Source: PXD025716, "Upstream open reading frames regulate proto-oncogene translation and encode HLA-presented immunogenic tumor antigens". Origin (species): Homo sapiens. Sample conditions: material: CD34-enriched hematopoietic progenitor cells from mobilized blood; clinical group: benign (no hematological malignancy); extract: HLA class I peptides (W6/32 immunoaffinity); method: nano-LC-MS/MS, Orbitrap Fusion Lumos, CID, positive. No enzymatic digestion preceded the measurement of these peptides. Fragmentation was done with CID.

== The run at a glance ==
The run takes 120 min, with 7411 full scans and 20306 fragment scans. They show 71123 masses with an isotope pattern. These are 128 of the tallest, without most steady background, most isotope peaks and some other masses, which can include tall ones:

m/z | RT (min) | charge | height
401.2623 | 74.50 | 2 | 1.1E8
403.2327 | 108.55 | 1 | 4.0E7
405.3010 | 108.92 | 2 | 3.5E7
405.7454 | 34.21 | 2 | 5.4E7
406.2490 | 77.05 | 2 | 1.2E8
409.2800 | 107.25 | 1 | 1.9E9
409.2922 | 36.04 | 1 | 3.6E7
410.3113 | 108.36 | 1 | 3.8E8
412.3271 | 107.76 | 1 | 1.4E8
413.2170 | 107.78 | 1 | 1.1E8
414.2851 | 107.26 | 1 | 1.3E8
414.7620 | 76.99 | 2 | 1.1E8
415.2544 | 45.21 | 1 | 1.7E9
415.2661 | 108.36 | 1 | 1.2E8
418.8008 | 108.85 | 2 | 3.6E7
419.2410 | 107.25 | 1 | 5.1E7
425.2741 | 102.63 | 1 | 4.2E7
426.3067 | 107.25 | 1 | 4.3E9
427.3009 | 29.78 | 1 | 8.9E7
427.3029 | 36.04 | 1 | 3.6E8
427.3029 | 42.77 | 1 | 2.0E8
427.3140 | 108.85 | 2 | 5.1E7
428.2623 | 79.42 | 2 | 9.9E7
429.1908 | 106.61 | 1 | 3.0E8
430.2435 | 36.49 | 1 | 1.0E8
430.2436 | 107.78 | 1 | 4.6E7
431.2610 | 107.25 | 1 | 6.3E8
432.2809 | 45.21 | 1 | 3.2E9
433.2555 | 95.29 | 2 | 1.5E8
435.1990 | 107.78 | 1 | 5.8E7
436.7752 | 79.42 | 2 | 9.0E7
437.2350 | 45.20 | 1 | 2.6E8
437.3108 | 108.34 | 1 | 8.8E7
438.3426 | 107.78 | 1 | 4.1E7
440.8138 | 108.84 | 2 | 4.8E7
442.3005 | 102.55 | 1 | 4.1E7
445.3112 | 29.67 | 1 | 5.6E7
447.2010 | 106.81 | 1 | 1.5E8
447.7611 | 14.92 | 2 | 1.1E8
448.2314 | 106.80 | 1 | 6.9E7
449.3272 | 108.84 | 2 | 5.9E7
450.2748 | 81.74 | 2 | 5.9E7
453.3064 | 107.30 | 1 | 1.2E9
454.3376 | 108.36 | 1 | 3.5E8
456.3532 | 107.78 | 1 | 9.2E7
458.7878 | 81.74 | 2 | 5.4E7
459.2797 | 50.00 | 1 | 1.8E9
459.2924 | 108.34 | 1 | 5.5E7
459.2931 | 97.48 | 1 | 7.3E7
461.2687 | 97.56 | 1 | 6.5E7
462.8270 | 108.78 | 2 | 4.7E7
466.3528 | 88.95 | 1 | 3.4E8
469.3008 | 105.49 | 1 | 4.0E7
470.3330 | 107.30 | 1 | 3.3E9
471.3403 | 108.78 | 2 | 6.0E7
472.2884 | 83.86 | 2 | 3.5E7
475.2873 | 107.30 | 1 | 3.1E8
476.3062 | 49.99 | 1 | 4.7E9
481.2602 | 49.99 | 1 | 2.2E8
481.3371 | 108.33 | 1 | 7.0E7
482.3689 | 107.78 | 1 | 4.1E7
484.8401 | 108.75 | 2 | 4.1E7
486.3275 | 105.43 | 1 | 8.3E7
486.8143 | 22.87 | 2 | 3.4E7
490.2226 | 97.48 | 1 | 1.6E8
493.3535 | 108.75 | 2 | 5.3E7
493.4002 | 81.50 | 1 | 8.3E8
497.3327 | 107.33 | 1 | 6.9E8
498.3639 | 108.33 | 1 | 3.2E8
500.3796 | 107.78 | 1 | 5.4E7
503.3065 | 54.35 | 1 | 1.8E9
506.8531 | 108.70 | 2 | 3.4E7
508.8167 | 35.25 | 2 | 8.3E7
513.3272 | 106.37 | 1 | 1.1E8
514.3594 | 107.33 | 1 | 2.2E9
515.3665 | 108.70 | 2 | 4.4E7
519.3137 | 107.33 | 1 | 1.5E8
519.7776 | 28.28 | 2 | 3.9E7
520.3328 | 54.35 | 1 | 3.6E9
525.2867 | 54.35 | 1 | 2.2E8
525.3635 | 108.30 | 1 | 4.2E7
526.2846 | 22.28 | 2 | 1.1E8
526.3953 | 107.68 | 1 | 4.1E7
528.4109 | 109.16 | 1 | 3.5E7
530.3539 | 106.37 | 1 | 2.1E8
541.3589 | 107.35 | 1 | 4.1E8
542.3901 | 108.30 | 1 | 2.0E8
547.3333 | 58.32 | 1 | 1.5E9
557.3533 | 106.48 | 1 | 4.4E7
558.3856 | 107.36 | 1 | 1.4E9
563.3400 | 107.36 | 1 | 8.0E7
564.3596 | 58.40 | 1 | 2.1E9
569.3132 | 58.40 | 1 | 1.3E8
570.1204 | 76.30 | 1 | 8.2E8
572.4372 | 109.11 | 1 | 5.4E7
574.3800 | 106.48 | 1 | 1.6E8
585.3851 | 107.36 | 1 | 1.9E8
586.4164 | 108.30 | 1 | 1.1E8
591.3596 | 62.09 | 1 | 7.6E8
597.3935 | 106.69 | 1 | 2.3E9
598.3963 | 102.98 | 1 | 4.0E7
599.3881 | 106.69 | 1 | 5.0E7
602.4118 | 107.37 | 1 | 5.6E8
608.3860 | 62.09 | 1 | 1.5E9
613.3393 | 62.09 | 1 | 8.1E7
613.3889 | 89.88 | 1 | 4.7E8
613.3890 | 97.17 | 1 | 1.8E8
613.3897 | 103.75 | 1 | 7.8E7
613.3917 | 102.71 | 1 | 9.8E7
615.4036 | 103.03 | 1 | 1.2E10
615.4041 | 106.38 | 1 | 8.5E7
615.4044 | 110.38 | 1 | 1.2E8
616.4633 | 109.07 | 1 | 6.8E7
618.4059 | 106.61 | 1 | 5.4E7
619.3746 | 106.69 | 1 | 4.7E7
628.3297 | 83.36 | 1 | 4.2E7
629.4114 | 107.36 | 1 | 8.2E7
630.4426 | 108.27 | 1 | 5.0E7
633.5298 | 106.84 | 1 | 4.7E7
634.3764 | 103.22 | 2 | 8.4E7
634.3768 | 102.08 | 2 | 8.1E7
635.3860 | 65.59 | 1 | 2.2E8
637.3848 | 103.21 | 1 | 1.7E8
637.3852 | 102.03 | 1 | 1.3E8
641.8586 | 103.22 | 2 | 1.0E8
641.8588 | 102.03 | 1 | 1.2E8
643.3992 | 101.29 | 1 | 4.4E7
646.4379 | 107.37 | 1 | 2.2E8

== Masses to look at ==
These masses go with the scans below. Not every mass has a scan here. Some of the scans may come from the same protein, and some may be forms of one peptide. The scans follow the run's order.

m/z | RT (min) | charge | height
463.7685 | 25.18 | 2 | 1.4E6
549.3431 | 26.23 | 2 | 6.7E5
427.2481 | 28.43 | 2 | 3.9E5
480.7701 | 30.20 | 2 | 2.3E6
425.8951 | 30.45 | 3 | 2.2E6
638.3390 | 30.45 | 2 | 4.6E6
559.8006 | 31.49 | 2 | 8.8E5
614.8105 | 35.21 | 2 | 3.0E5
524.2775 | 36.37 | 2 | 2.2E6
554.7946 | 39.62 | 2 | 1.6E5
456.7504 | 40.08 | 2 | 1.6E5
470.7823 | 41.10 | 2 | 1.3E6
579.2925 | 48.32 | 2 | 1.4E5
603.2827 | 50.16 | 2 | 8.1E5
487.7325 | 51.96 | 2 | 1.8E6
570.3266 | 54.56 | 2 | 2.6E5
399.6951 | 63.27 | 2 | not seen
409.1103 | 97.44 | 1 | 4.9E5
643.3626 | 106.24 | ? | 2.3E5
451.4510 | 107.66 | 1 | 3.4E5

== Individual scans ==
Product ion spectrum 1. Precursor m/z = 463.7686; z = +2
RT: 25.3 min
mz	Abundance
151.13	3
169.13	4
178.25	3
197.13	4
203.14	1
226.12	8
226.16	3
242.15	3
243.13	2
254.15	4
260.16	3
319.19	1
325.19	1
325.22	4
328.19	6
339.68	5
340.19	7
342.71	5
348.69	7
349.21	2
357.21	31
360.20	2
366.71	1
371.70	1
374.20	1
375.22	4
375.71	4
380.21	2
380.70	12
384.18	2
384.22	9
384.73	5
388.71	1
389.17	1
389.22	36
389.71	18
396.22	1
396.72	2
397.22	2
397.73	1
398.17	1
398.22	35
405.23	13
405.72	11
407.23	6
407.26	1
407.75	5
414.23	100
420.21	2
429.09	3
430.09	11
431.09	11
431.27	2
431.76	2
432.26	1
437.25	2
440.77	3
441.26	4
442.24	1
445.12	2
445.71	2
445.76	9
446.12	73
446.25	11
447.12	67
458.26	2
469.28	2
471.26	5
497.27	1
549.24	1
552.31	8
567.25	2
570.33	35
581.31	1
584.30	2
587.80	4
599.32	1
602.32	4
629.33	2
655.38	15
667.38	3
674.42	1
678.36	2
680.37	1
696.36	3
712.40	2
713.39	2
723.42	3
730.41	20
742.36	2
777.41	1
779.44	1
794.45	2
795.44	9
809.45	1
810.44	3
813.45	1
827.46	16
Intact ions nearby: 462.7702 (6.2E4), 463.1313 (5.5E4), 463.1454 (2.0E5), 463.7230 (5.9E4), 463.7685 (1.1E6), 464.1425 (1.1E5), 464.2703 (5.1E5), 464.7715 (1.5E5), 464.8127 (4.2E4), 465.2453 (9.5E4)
Peak assignments: a(2) 169.13, b(2) 197.13, internal-PQ 226.12, internal-PK 226.16, y(2)-H2O 242.15, y(2)-NH3 243.13, y(2) 260.16, b(7)-H2O^2+ 325.19, b(3) 325.22, y(3)-NH3 340.19, y(3) 357.21, internal-KSGT 374.20, b(8)-H2O^2+ 389.22, b(8)-NH3^2+ 389.71, b(8)^2+ 398.22, y(8)-H2O^2+ 405.23, y(8)-NH3^2+ 405.72, y(8)^2+ 414.23, y(4) 458.26, b(5) 469.28, internal-PKSGT 471.26, y(5)-H2O 497.27, b(6)-H2O 552.31, b(6) 570.33, y(6)-H2O 584.30, y(6) 602.32, b(7) 667.38, y(7)-H2O 712.40, y(7)-NH3 713.39, y(7) 730.41, b(8) 795.44, y(8)-H2O 809.45, y(8)-NH3 810.44, y(8) 827.46
Best hit: VPKSGTPQL
Estimated probability: 0.99
Protein: Galectin-8 (LGALS8, O00214)

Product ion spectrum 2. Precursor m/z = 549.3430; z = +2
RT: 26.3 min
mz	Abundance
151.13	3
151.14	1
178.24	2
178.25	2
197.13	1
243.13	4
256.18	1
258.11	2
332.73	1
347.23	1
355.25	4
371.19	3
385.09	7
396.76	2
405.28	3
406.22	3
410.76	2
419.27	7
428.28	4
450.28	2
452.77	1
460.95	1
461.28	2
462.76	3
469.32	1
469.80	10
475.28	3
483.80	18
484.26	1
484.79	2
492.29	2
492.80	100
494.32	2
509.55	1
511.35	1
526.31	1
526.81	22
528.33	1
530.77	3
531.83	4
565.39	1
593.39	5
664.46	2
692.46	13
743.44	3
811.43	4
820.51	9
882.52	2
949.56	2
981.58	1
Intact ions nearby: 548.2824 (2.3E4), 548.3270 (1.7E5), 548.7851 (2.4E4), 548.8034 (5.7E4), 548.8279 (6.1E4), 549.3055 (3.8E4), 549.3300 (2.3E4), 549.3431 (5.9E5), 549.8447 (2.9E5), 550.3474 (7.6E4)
Peak assignments: y(2)-H2O 243.13, b(4)^2+ 256.18, b(3) 355.25, y(3)-H2O 371.19, b(7)-NH3^2+ 410.76, b(7)^2+ 419.27, y(7)^2+ 450.28, b(8)-NH3^2+ 475.28, b(8)^2+ 483.80, b(4)-NH3 494.32, b(4) 511.35, b(5)-NH3 593.39, b(6)-NH3 692.46, y(6) 743.44, b(7)-NH3 820.51, y(7)-NH3 882.52, b(8)-NH3 949.56, y(8)-NH3 981.58
Best hit: VVRRVVQEL
Estimated probability: 0.99
Protein: Gasdermin-D (GSDMD, P57764)

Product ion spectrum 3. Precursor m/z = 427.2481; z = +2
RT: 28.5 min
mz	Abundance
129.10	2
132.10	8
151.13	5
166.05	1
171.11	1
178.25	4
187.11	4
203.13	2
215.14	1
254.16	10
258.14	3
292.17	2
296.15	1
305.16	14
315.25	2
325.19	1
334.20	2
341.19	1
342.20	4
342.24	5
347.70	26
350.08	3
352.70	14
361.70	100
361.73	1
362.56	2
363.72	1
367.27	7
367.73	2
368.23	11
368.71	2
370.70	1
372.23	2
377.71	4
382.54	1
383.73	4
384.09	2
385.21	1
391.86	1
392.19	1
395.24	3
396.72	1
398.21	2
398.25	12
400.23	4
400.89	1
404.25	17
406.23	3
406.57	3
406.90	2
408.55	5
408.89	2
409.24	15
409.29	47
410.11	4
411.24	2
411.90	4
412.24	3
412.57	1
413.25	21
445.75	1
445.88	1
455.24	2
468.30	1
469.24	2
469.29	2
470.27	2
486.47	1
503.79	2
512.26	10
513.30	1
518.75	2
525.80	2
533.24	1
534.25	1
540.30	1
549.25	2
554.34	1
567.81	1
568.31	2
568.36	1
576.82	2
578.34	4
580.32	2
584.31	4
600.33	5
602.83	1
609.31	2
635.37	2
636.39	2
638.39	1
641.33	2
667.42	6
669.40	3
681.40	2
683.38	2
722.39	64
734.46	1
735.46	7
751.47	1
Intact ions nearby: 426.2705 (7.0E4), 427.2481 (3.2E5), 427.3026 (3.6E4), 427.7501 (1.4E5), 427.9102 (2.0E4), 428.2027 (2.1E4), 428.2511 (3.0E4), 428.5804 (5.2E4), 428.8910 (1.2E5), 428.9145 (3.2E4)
Peak assignments: y(1) 132.10, internal-PR 254.16, b(7)-H2O^2+ 296.15, b(7)^2+ 305.16, b(3) 341.19, y(3) 342.24, b(8)-H2O^2+ 352.70, b(8)^2+ 361.70, y(8)^2+ 383.73, b(4) 398.21, b(5) 455.24, b(6) 512.26, y(6) 513.30, b(7) 609.31, y(7) 669.40, b(8) 722.39
Best hit: SPRGGGPLI
Estimated probability: 0.95
Next best: RPGSGGPLL (prob. 0.05)
Another sequence also explains some of the peaks.
Protein: B-cell CLL/lymphoma 7 protein family member C (BCL7C, Q8WUZ0)

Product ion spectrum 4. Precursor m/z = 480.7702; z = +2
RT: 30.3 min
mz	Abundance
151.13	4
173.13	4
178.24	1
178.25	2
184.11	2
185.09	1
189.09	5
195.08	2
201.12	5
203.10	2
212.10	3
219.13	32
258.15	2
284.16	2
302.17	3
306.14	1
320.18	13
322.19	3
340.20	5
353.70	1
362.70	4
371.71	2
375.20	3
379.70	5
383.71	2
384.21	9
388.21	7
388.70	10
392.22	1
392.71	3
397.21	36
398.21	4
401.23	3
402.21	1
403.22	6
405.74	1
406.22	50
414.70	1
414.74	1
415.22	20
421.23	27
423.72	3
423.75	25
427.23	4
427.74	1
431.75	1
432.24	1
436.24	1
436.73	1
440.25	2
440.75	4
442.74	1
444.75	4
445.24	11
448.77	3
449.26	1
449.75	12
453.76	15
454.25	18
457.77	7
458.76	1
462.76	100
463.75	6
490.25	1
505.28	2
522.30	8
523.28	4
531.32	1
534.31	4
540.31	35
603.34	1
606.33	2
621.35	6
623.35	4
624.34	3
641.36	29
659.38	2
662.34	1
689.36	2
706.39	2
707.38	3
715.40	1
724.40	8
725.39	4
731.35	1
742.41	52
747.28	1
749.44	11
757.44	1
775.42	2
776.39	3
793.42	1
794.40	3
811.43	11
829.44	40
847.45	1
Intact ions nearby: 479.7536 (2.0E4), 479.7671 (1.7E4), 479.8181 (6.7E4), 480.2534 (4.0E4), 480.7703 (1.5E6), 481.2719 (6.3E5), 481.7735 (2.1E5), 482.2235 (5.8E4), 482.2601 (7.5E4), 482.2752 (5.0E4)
Peak assignments: a(2) 184.11, internal-TT-H2O 185.09, internal-TS 189.09, b(2)-NH3 195.08, y(2)-H2O 201.12, internal-TT 203.10, b(2) 212.10, y(2) 219.13, y(3)-H2O 302.17, y(3) 320.18, b(3)-H2O 322.19, b(3) 340.20, b(7)-H2O^2+ 362.70, b(7)^2+ 371.71, y(4)-H2O 403.22, b(8)-H2O^2+ 406.22, y(8)-H2O^2+ 414.74, b(8)^2+ 415.22, y(4) 421.23, y(8)^2+ 423.75, b(4) 427.23, b(5)-H2O 522.30, b(5)-NH3 523.28, y(5) 534.31, b(5) 540.31, y(6)-H2O 603.34, y(6) 621.35, b(6)-H2O 623.35, b(6)-NH3 624.34, b(6) 641.36, b(7)-H2O 724.40, b(7) 742.41, y(7) 749.44, b(8)-H2O 811.43, b(8) 829.44
Best hit: NPKSLTTSL
Estimated probability: 0.99
Protein: Sortilin-related receptor (SORL1, Q92673)

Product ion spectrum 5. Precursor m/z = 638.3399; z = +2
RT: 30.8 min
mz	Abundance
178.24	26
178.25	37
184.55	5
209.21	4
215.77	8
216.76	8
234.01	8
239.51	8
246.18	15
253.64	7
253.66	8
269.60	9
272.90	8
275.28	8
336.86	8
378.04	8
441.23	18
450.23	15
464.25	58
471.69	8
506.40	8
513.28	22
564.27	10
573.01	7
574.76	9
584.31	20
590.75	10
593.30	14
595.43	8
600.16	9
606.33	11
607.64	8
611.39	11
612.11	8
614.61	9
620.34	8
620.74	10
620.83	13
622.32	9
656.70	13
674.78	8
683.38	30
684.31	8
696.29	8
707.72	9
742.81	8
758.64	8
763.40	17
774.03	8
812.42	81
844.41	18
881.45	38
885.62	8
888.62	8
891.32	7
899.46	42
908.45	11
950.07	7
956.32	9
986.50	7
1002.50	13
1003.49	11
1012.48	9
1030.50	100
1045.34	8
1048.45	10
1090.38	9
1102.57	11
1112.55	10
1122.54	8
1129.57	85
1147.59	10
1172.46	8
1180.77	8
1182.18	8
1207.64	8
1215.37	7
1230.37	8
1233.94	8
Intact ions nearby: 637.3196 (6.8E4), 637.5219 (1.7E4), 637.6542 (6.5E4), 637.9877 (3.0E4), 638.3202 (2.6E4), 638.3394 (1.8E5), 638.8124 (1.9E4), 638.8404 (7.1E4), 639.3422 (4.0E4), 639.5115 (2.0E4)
Peak assignments: y(2) 246.18, b(8)-H2O^2+ 441.23, b(8)^2+ 450.23, y(4) 464.25, b(4) 513.28, b(5) 584.31, y(5) 593.30, b(6) 683.38, y(7) 763.40, b(7) 812.42, b(8)-H2O 881.45, b(8) 899.46, a(9) 1002.50, b(9)-H2O 1012.48, b(9) 1030.50, b(10) 1129.57
Best hit: RVQEAVESMVK
Estimated probability: 0.99
Protein: Protein FAM136A (FAM136A, Q96C01)

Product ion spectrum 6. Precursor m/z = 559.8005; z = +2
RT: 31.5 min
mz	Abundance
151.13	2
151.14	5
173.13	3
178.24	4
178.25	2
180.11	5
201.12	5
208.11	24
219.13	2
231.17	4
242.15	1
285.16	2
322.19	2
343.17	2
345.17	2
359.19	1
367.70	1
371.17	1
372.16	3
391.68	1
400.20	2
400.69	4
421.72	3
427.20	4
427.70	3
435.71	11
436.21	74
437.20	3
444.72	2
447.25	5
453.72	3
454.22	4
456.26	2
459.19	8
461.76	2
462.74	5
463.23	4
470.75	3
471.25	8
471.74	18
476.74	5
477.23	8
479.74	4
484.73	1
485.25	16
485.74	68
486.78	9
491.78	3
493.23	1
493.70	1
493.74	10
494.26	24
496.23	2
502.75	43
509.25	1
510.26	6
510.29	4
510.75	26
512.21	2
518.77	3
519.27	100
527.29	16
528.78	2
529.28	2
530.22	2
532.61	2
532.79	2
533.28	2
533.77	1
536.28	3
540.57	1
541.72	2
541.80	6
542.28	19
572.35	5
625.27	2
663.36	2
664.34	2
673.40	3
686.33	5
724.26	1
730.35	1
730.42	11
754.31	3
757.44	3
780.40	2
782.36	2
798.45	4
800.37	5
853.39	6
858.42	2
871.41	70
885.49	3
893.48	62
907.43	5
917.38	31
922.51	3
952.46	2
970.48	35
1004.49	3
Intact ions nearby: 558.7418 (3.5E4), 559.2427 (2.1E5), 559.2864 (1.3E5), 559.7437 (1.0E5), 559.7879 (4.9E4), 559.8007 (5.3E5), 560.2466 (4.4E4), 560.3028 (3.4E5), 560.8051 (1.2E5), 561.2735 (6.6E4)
Peak assignments: b(2)-H2O 208.11, y(2) 231.17, internal-NAV 285.16, b(6)-H2O^2+ 343.17, b(3)-H2O 371.17, b(3)-NH3 372.16, b(7)-H2O^2+ 400.20, b(7)-NH3^2+ 400.69, b(8)-H2O^2+ 435.71, b(8)-NH3^2+ 436.21, b(8)^2+ 444.72, y(8)^2+ 447.25, b(9)-H2O^2+ 485.25, b(9)-NH3^2+ 485.74, b(9)^2+ 494.26, b(5)-NH3 530.22, y(5) 572.35, y(6) 673.40, b(6)-NH3 686.33, y(7) 730.42, b(7)-NH3 800.37, b(8)-NH3 871.41, y(8) 893.48, b(9)-NH3 970.48
Best hit: QPYGTRNAVL
Estimated probability: 0.99
Protein: BOS complex subunit NCLN (NCLN, Q969V3)

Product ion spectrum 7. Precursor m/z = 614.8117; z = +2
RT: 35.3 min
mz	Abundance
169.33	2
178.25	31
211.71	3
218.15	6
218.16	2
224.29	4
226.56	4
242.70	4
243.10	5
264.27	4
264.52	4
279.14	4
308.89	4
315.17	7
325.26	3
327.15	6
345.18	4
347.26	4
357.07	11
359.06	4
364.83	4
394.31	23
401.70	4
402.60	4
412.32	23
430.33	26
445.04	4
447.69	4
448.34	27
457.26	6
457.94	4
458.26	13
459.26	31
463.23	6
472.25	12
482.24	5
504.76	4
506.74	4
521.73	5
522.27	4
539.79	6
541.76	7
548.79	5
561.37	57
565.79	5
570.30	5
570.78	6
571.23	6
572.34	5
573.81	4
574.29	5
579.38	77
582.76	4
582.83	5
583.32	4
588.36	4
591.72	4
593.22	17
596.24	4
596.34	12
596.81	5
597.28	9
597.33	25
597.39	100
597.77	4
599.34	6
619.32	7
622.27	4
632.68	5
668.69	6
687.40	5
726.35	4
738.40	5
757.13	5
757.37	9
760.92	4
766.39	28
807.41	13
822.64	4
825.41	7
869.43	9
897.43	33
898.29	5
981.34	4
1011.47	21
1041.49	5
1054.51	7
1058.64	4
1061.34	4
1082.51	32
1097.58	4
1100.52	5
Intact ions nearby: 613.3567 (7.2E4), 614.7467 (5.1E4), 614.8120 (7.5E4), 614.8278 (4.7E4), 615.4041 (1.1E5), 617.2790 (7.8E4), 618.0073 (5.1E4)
Peak assignments: y(2) 218.15, y(3)-NH3 315.17, y(4) 463.23, b(4) 472.25, b(9)^2+ 541.76, b(5) 619.32, a(6) 738.40, y(6) 757.37, b(6) 766.39, a(7) 869.43, b(7) 897.43, b(8) 1011.47, a(9) 1054.51, b(9) 1082.51
Best hit: RVSEFFMNAK
Estimated probability: 0.99
Protein: Inhibitor of growth protein 3 (ING3, Q9NXR8)

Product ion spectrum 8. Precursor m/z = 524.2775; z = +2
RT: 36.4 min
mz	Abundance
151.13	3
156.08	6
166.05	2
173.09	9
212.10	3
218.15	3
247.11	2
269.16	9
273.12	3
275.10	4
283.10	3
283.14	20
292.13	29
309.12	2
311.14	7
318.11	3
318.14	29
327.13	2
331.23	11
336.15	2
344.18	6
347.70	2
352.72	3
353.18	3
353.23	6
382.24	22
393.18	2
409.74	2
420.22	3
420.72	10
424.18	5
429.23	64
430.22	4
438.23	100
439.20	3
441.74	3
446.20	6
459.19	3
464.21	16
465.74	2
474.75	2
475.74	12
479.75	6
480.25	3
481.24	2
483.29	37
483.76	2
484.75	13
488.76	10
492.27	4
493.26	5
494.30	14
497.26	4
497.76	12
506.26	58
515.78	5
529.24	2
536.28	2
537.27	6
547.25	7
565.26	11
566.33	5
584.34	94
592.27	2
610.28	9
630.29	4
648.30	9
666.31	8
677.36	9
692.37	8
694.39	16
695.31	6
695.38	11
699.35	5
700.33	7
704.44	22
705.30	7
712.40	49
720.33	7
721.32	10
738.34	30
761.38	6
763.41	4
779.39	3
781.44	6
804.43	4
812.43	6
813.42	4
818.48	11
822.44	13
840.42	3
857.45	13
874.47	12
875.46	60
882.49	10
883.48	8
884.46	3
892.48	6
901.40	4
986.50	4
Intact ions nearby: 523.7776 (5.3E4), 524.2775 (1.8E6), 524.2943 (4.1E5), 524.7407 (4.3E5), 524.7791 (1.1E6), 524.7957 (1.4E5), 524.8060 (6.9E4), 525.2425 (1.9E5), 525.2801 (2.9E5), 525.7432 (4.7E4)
Peak assignments: y(1) 156.08, b(2) 173.09, y(2) 269.16, internal-YQ 292.13, b(3)-H2O 318.14, b(3) 336.15, y(6)-H2O^2+ 347.70, y(3) 382.24, internal-TYQ 393.18, y(7)-H2O^2+ 429.23, y(7)^2+ 438.23, b(4)-H2O 446.20, b(4) 464.21, y(8)-H2O^2+ 479.75, y(8)-NH3^2+ 480.25, y(4) 483.29, y(8)^2+ 488.76, a(5) 537.27, b(5)-H2O 547.25, b(5) 565.26, y(5)-H2O 566.33, y(5) 584.34, b(6)-H2O 648.30, b(6) 666.31, y(6)-H2O 694.39, y(6)-NH3 695.38, y(6) 712.40, b(7)-H2O 761.38, b(7) 779.39, y(7)-H2O 857.45, b(8)-H2O 874.47, y(7) 875.46, b(8) 892.48
Best hit: ATYQTTLLH
Estimated probability: 0.99
Protein: Islet cell autoantigen 1 (ICA1, Q05084)
Likely also present: FYQEHPDL/2 at m/z 524.74, with b(2) 311.14, y(3) 344.18, b(3) 439.20, y(4) 481.24, y(5) 610.28, b(5) 705.30, y(6) 738.34, y(7) 901.40

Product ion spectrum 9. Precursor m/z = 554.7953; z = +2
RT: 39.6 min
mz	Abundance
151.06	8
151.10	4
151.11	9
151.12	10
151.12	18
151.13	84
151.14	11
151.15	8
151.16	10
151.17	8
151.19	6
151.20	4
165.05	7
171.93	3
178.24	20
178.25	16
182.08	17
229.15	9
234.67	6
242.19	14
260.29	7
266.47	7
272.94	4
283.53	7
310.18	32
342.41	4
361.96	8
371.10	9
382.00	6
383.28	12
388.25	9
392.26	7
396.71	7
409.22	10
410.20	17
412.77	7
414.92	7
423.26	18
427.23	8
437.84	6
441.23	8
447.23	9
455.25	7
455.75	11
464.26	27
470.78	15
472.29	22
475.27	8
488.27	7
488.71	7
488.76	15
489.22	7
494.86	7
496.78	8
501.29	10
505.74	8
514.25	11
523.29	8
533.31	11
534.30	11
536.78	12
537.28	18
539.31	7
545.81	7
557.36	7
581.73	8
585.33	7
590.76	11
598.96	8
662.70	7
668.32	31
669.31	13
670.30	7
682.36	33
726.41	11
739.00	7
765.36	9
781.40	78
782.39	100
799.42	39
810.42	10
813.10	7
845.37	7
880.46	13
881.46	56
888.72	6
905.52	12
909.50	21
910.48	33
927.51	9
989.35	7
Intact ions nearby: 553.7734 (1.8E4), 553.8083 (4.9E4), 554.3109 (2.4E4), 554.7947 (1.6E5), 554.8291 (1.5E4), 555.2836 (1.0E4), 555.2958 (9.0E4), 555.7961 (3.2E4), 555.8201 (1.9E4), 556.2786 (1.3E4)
Peak assignments: y(1) 182.08, internal-LK 242.19, y(2) 310.18, b(4)-H2O 409.22, b(4)-NH3 410.20, y(3) 423.26, b(4) 427.23, y(7)^2+ 441.23, b(8)-H2O^2+ 455.25, b(8)-NH3^2+ 455.75, b(8)^2+ 464.26, internal-MQLK 501.29, y(4)-H2O 533.31, y(4)-NH3 534.30, b(6)-H2O 668.32, y(5) 682.36, b(7)-H2O 781.40, b(7)-NH3 782.39, b(7) 799.42, y(6) 810.42, y(7) 881.46, b(8)-H2O 909.50, b(8)-NH3 910.48, b(8) 927.51
Best hit: QVAQMQLKY
Estimated probability: 0.99
Protein: Spermidine synthase (SRM, P19623)

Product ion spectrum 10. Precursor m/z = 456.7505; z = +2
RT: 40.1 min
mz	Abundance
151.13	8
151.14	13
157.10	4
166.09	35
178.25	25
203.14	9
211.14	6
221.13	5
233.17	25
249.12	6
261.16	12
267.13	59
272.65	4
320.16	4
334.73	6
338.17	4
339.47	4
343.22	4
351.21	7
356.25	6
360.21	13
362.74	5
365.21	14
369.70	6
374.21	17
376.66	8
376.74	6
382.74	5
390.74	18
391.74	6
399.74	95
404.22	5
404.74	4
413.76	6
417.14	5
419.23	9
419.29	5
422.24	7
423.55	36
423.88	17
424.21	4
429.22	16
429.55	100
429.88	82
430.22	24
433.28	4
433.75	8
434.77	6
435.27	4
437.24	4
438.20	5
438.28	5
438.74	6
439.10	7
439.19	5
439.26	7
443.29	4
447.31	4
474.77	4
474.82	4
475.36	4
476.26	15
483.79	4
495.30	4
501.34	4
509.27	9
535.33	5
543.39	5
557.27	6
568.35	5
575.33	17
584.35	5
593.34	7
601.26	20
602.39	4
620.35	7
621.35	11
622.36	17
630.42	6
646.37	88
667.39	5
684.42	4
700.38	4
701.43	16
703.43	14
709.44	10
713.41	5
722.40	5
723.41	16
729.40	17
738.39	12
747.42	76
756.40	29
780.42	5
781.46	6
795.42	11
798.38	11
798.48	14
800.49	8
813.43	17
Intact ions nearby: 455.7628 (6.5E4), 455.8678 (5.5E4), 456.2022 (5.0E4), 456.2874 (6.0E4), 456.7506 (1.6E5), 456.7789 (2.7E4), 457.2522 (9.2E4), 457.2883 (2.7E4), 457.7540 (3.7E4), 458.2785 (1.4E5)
Peak assignments: b(2) 157.10, y(1) 166.09, y(2)-H2O 249.12, y(2) 267.13, b(3) 320.16, y(3) 338.17, b(7)-H2O^2+ 365.21, y(6)-H2O^2+ 369.70, b(7)^2+ 374.21, y(4)-H2O 419.23, y(4) 437.24, b(4) 476.26, b(5) 575.33, y(5) 593.34, b(6) 646.37, b(7)-H2O 729.40, y(6)-H2O 738.39, b(7) 747.42, y(6) 756.40, y(7)-H2O 795.42, y(7) 813.43
Best hit: VGYRVATF
Estimated probability: 0.99
Protein: Dolichol-phosphate mannosyltransferase subunit 3 (DPM3, Q9P2X0)

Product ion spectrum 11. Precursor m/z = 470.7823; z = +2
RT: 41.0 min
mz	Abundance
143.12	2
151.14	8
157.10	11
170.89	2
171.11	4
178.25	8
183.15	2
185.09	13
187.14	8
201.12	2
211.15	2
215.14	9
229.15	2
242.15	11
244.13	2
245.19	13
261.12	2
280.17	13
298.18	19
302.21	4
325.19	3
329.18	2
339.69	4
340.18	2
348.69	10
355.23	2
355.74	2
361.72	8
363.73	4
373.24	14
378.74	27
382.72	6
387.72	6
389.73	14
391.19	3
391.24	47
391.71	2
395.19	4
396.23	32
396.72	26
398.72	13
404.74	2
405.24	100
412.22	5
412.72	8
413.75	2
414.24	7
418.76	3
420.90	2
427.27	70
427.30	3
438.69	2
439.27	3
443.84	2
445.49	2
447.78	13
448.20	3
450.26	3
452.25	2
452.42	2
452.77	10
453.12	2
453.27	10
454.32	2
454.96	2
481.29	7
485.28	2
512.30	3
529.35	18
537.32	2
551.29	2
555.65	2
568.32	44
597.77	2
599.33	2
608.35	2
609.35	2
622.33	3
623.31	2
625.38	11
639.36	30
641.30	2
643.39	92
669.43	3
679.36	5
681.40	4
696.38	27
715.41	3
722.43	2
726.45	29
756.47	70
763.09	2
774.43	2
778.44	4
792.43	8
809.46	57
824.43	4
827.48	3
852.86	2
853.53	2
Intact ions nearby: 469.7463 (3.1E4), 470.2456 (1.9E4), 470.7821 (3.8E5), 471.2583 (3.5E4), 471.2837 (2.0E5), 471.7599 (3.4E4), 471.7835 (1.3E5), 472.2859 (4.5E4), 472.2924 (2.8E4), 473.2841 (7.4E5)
Peak assignments: internal-GL-CO 143.12, a(2) 157.10, internal-GL 171.11, internal-PL-CO 183.15, b(2) 185.09, internal-PL 211.15, internal-AGL 242.15, y(2) 245.19, b(3)-H2O 280.17, b(3) 298.18, y(3) 302.21, internal-PLN 325.19, b(7)-H2O^2+ 339.69, b(7)-NH3^2+ 340.18, b(7)^2+ 348.69, y(4)-H2O 355.23, y(4) 373.24, y(7)^2+ 378.74, b(4)-NH3 395.19, b(8)-H2O^2+ 396.23, b(8)-NH3^2+ 396.72, b(8)^2+ 405.24, b(4) 412.22, y(8)-NH3^2+ 418.76, y(8)^2+ 427.27, internal-PLNR 481.29, y(5) 529.35, b(5)-NH3 551.29, b(5) 568.32, internal-PLNRAG 609.35, b(6)-NH3 622.33, b(6) 639.36, y(6) 643.39, b(7)-NH3 679.36, b(7) 696.38, y(7) 756.47, b(8)-NH3 792.43, b(8) 809.46, y(8) 853.53
Best hit: SPLNRAGLL
Estimated probability: 0.99
Protein: Ribosomal RNA small subunit methyltransferase NEP1 (EMG1, Q92979)

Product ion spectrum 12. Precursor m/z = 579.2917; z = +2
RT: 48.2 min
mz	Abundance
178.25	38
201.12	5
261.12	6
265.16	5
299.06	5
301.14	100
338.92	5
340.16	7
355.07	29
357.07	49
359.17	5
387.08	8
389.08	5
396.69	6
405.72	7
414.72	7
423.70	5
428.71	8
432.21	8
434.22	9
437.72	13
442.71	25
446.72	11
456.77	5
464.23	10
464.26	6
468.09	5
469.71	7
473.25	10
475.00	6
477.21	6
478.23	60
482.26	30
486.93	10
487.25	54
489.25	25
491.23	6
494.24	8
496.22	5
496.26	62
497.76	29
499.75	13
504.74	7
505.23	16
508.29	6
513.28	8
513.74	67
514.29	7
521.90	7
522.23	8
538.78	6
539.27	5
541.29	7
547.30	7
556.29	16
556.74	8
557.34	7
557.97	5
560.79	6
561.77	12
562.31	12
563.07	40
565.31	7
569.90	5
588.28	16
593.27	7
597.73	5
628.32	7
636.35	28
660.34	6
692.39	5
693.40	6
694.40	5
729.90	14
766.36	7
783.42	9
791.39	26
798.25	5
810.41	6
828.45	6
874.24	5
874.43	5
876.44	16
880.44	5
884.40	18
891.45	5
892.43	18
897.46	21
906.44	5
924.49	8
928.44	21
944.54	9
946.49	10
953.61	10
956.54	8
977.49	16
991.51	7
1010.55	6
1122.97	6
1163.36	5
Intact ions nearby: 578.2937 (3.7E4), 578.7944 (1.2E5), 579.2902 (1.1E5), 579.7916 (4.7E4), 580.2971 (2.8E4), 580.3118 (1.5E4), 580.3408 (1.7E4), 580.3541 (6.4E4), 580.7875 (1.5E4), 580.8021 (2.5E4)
Peak assignments: b(2) 261.12, internal-PNF 359.17, b(8)^2+ 442.71, b(9)-NH3^2+ 469.71, b(9)^2+ 478.23, y(10)-NH3^2+ 489.25, a(4) 494.24, y(10)^2+ 497.76, b(10)-H2O^2+ 504.74, b(10)-NH3^2+ 505.23, y(5) 508.29, b(10)^2+ 513.74, b(4) 522.23, y(6) 565.31, b(5) 593.27, y(7) 636.35, y(8) 783.42, y(9)-NH3 880.44, b(8) 884.40, y(9) 897.46, y(10)-NH3 977.49
Best hit: YPNFAGPHAAL
Estimated probability: 0.99
Protein: Eukaryotic translation initiation factor 2A (EIF2A, Q9BY44)

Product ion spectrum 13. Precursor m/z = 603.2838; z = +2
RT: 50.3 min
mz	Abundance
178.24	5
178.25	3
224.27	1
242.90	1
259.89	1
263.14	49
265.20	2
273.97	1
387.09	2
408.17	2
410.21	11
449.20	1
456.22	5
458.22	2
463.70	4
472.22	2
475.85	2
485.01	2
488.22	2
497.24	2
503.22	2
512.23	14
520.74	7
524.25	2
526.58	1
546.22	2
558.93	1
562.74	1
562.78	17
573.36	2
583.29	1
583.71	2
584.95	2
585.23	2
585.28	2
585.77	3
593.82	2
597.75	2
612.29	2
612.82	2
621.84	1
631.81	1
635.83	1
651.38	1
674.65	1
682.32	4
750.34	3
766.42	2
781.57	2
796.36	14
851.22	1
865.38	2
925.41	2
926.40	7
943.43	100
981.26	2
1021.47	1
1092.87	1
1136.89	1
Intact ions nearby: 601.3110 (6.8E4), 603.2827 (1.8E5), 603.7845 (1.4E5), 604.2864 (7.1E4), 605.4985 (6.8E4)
Peak assignments: y(2) 263.14, y(3) 410.21, b(4) 456.22, b(8)-NH3^2+ 463.70, b(8)^2+ 472.22, internal-PENF 488.22, b(9)-NH3^2+ 512.23, b(9)^2+ 520.74, y(4) 524.25, b(6) 682.32, y(6) 750.34, b(7) 796.36, b(8)-H2O 925.41, b(8)-NH3 926.40, b(8) 943.43, y(8) 1021.47
Best hit: SPRDPENFPF
Estimated probability: 0.99
Protein: Ras-related protein Rab-7a (RAB7A, P51149)

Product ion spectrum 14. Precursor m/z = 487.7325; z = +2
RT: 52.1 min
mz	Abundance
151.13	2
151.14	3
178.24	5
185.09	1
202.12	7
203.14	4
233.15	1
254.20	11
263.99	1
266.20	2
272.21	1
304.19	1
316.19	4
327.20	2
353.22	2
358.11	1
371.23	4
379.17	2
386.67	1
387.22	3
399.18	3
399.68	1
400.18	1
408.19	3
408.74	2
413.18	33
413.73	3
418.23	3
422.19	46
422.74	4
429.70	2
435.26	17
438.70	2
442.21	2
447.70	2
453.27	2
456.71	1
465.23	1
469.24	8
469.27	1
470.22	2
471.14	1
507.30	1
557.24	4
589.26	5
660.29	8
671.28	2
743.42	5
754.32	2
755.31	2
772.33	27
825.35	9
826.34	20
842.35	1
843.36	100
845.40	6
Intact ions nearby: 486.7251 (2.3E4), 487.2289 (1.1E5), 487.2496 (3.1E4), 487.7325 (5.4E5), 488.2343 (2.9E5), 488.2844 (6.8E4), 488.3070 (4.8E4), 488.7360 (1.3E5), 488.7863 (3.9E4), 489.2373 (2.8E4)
Peak assignments: b(2) 185.09, y(2) 203.14, y(3) 304.19, y(4) 418.23, b(4) 442.21, b(5) 557.24, b(6) 671.28, b(7)-H2O 754.32, b(7) 772.33, b(8)-H2O 825.35, b(8)-NH3 826.34, b(8) 843.36
Best hit: SPWADNTAL
Estimated probability: 0.98
Protein: Cilia- and flagella-associated protein 298 (CFAP298, P57076)

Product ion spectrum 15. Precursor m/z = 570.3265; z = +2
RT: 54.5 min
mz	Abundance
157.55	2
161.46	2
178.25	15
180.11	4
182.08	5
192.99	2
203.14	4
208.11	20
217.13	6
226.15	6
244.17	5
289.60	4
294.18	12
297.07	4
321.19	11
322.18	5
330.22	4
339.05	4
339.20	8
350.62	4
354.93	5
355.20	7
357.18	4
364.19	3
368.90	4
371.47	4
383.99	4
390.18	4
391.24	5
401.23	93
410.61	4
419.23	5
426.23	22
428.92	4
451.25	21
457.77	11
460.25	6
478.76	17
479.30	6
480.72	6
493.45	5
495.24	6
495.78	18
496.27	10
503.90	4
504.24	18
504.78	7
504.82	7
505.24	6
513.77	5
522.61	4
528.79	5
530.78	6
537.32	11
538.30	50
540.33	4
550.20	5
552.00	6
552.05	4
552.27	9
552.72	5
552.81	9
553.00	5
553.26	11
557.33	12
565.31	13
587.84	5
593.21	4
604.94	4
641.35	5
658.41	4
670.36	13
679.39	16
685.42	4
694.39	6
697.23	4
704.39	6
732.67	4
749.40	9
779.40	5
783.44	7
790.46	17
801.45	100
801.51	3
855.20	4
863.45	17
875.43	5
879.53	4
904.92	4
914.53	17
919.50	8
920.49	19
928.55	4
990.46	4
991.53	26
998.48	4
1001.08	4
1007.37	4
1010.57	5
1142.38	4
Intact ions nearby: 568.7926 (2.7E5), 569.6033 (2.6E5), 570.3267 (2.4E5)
Peak assignments: y(2) 203.14, b(2)-H2O 208.11, internal-PK 226.15, b(3)-H2O 321.19, b(3)-NH3 322.18, b(3) 339.20, internal-PKE 355.20, y(7)^2+ 401.23, b(4)-NH3 419.23, internal-PKEA 426.23, y(8)^2+ 457.77, b(8)-H2O^2+ 460.25, b(9)-H2O^2+ 495.78, b(9)-NH3^2+ 496.27, b(9)^2+ 504.78, y(5) 557.33, b(5)-H2O 565.31, internal-PFPKEA 670.36, y(6) 704.39, y(7)-H2O 783.44, b(7)-H2O 790.46, y(7) 801.45, y(8) 914.53, b(8)-H2O 919.50, b(8)-NH3 920.49, b(9)-NH3 991.53
Best hit: QPIPFPKEAL
Estimated probability: 0.99
Protein: C-Maf-inducing protein (CMIP, Q8IY22)

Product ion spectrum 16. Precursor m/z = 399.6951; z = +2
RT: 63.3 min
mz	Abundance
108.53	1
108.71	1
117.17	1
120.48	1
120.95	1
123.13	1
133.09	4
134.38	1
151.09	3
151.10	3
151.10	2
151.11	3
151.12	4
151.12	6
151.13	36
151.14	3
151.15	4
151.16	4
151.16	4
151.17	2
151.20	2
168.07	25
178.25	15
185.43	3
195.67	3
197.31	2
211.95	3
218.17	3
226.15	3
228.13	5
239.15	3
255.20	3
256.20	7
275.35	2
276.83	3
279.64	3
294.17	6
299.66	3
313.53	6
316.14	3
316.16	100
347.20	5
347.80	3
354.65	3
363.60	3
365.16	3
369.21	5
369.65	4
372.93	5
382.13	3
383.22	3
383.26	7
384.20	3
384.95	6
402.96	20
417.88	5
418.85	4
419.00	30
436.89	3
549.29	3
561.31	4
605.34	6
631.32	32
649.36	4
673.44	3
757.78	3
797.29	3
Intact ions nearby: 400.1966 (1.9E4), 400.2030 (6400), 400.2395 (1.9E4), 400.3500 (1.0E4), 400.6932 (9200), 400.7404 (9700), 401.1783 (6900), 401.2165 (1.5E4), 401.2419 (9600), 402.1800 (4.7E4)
Peak assignments: -
Best hit: no confident match

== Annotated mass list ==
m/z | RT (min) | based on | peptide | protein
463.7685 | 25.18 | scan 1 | VPKSGTPQL | LGALS8
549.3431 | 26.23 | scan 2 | VVRRVVQEL | GSDMD
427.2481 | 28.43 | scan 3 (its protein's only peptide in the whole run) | SPRGGGPLI | BCL7C (rests on one peptide)
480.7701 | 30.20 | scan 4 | NPKSLTTSL | SORL1
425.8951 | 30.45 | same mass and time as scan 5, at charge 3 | RVQEAVESMVK | FAM136A
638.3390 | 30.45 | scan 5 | RVQEAVESMVK | FAM136A
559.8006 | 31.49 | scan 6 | QPYGTRNAVL | NCLN
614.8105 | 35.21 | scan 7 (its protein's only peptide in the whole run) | RVSEFFMNAK | ING3 (rests on one peptide)
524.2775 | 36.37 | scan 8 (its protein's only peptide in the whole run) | ATYQTTLLH | ICA1 (rests on one peptide)
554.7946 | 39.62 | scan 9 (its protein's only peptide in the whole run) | QVAQMQLKY | SRM (rests on one peptide)
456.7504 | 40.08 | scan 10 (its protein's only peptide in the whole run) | VGYRVATF | DPM3 (rests on one peptide)
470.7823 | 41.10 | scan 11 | SPLNRAGLL | EMG1
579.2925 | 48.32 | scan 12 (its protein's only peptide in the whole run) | YPNFAGPHAAL | EIF2A (rests on one peptide)
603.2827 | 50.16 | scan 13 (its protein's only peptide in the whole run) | SPRDPENFPF | RAB7A (rests on one peptide)
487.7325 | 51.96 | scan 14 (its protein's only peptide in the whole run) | SPWADNTAL | CFAP298 (rests on one peptide)
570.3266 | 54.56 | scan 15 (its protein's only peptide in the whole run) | QPIPFPKEAL | CMIP (rests on one peptide)
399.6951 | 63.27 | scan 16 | unknown | -
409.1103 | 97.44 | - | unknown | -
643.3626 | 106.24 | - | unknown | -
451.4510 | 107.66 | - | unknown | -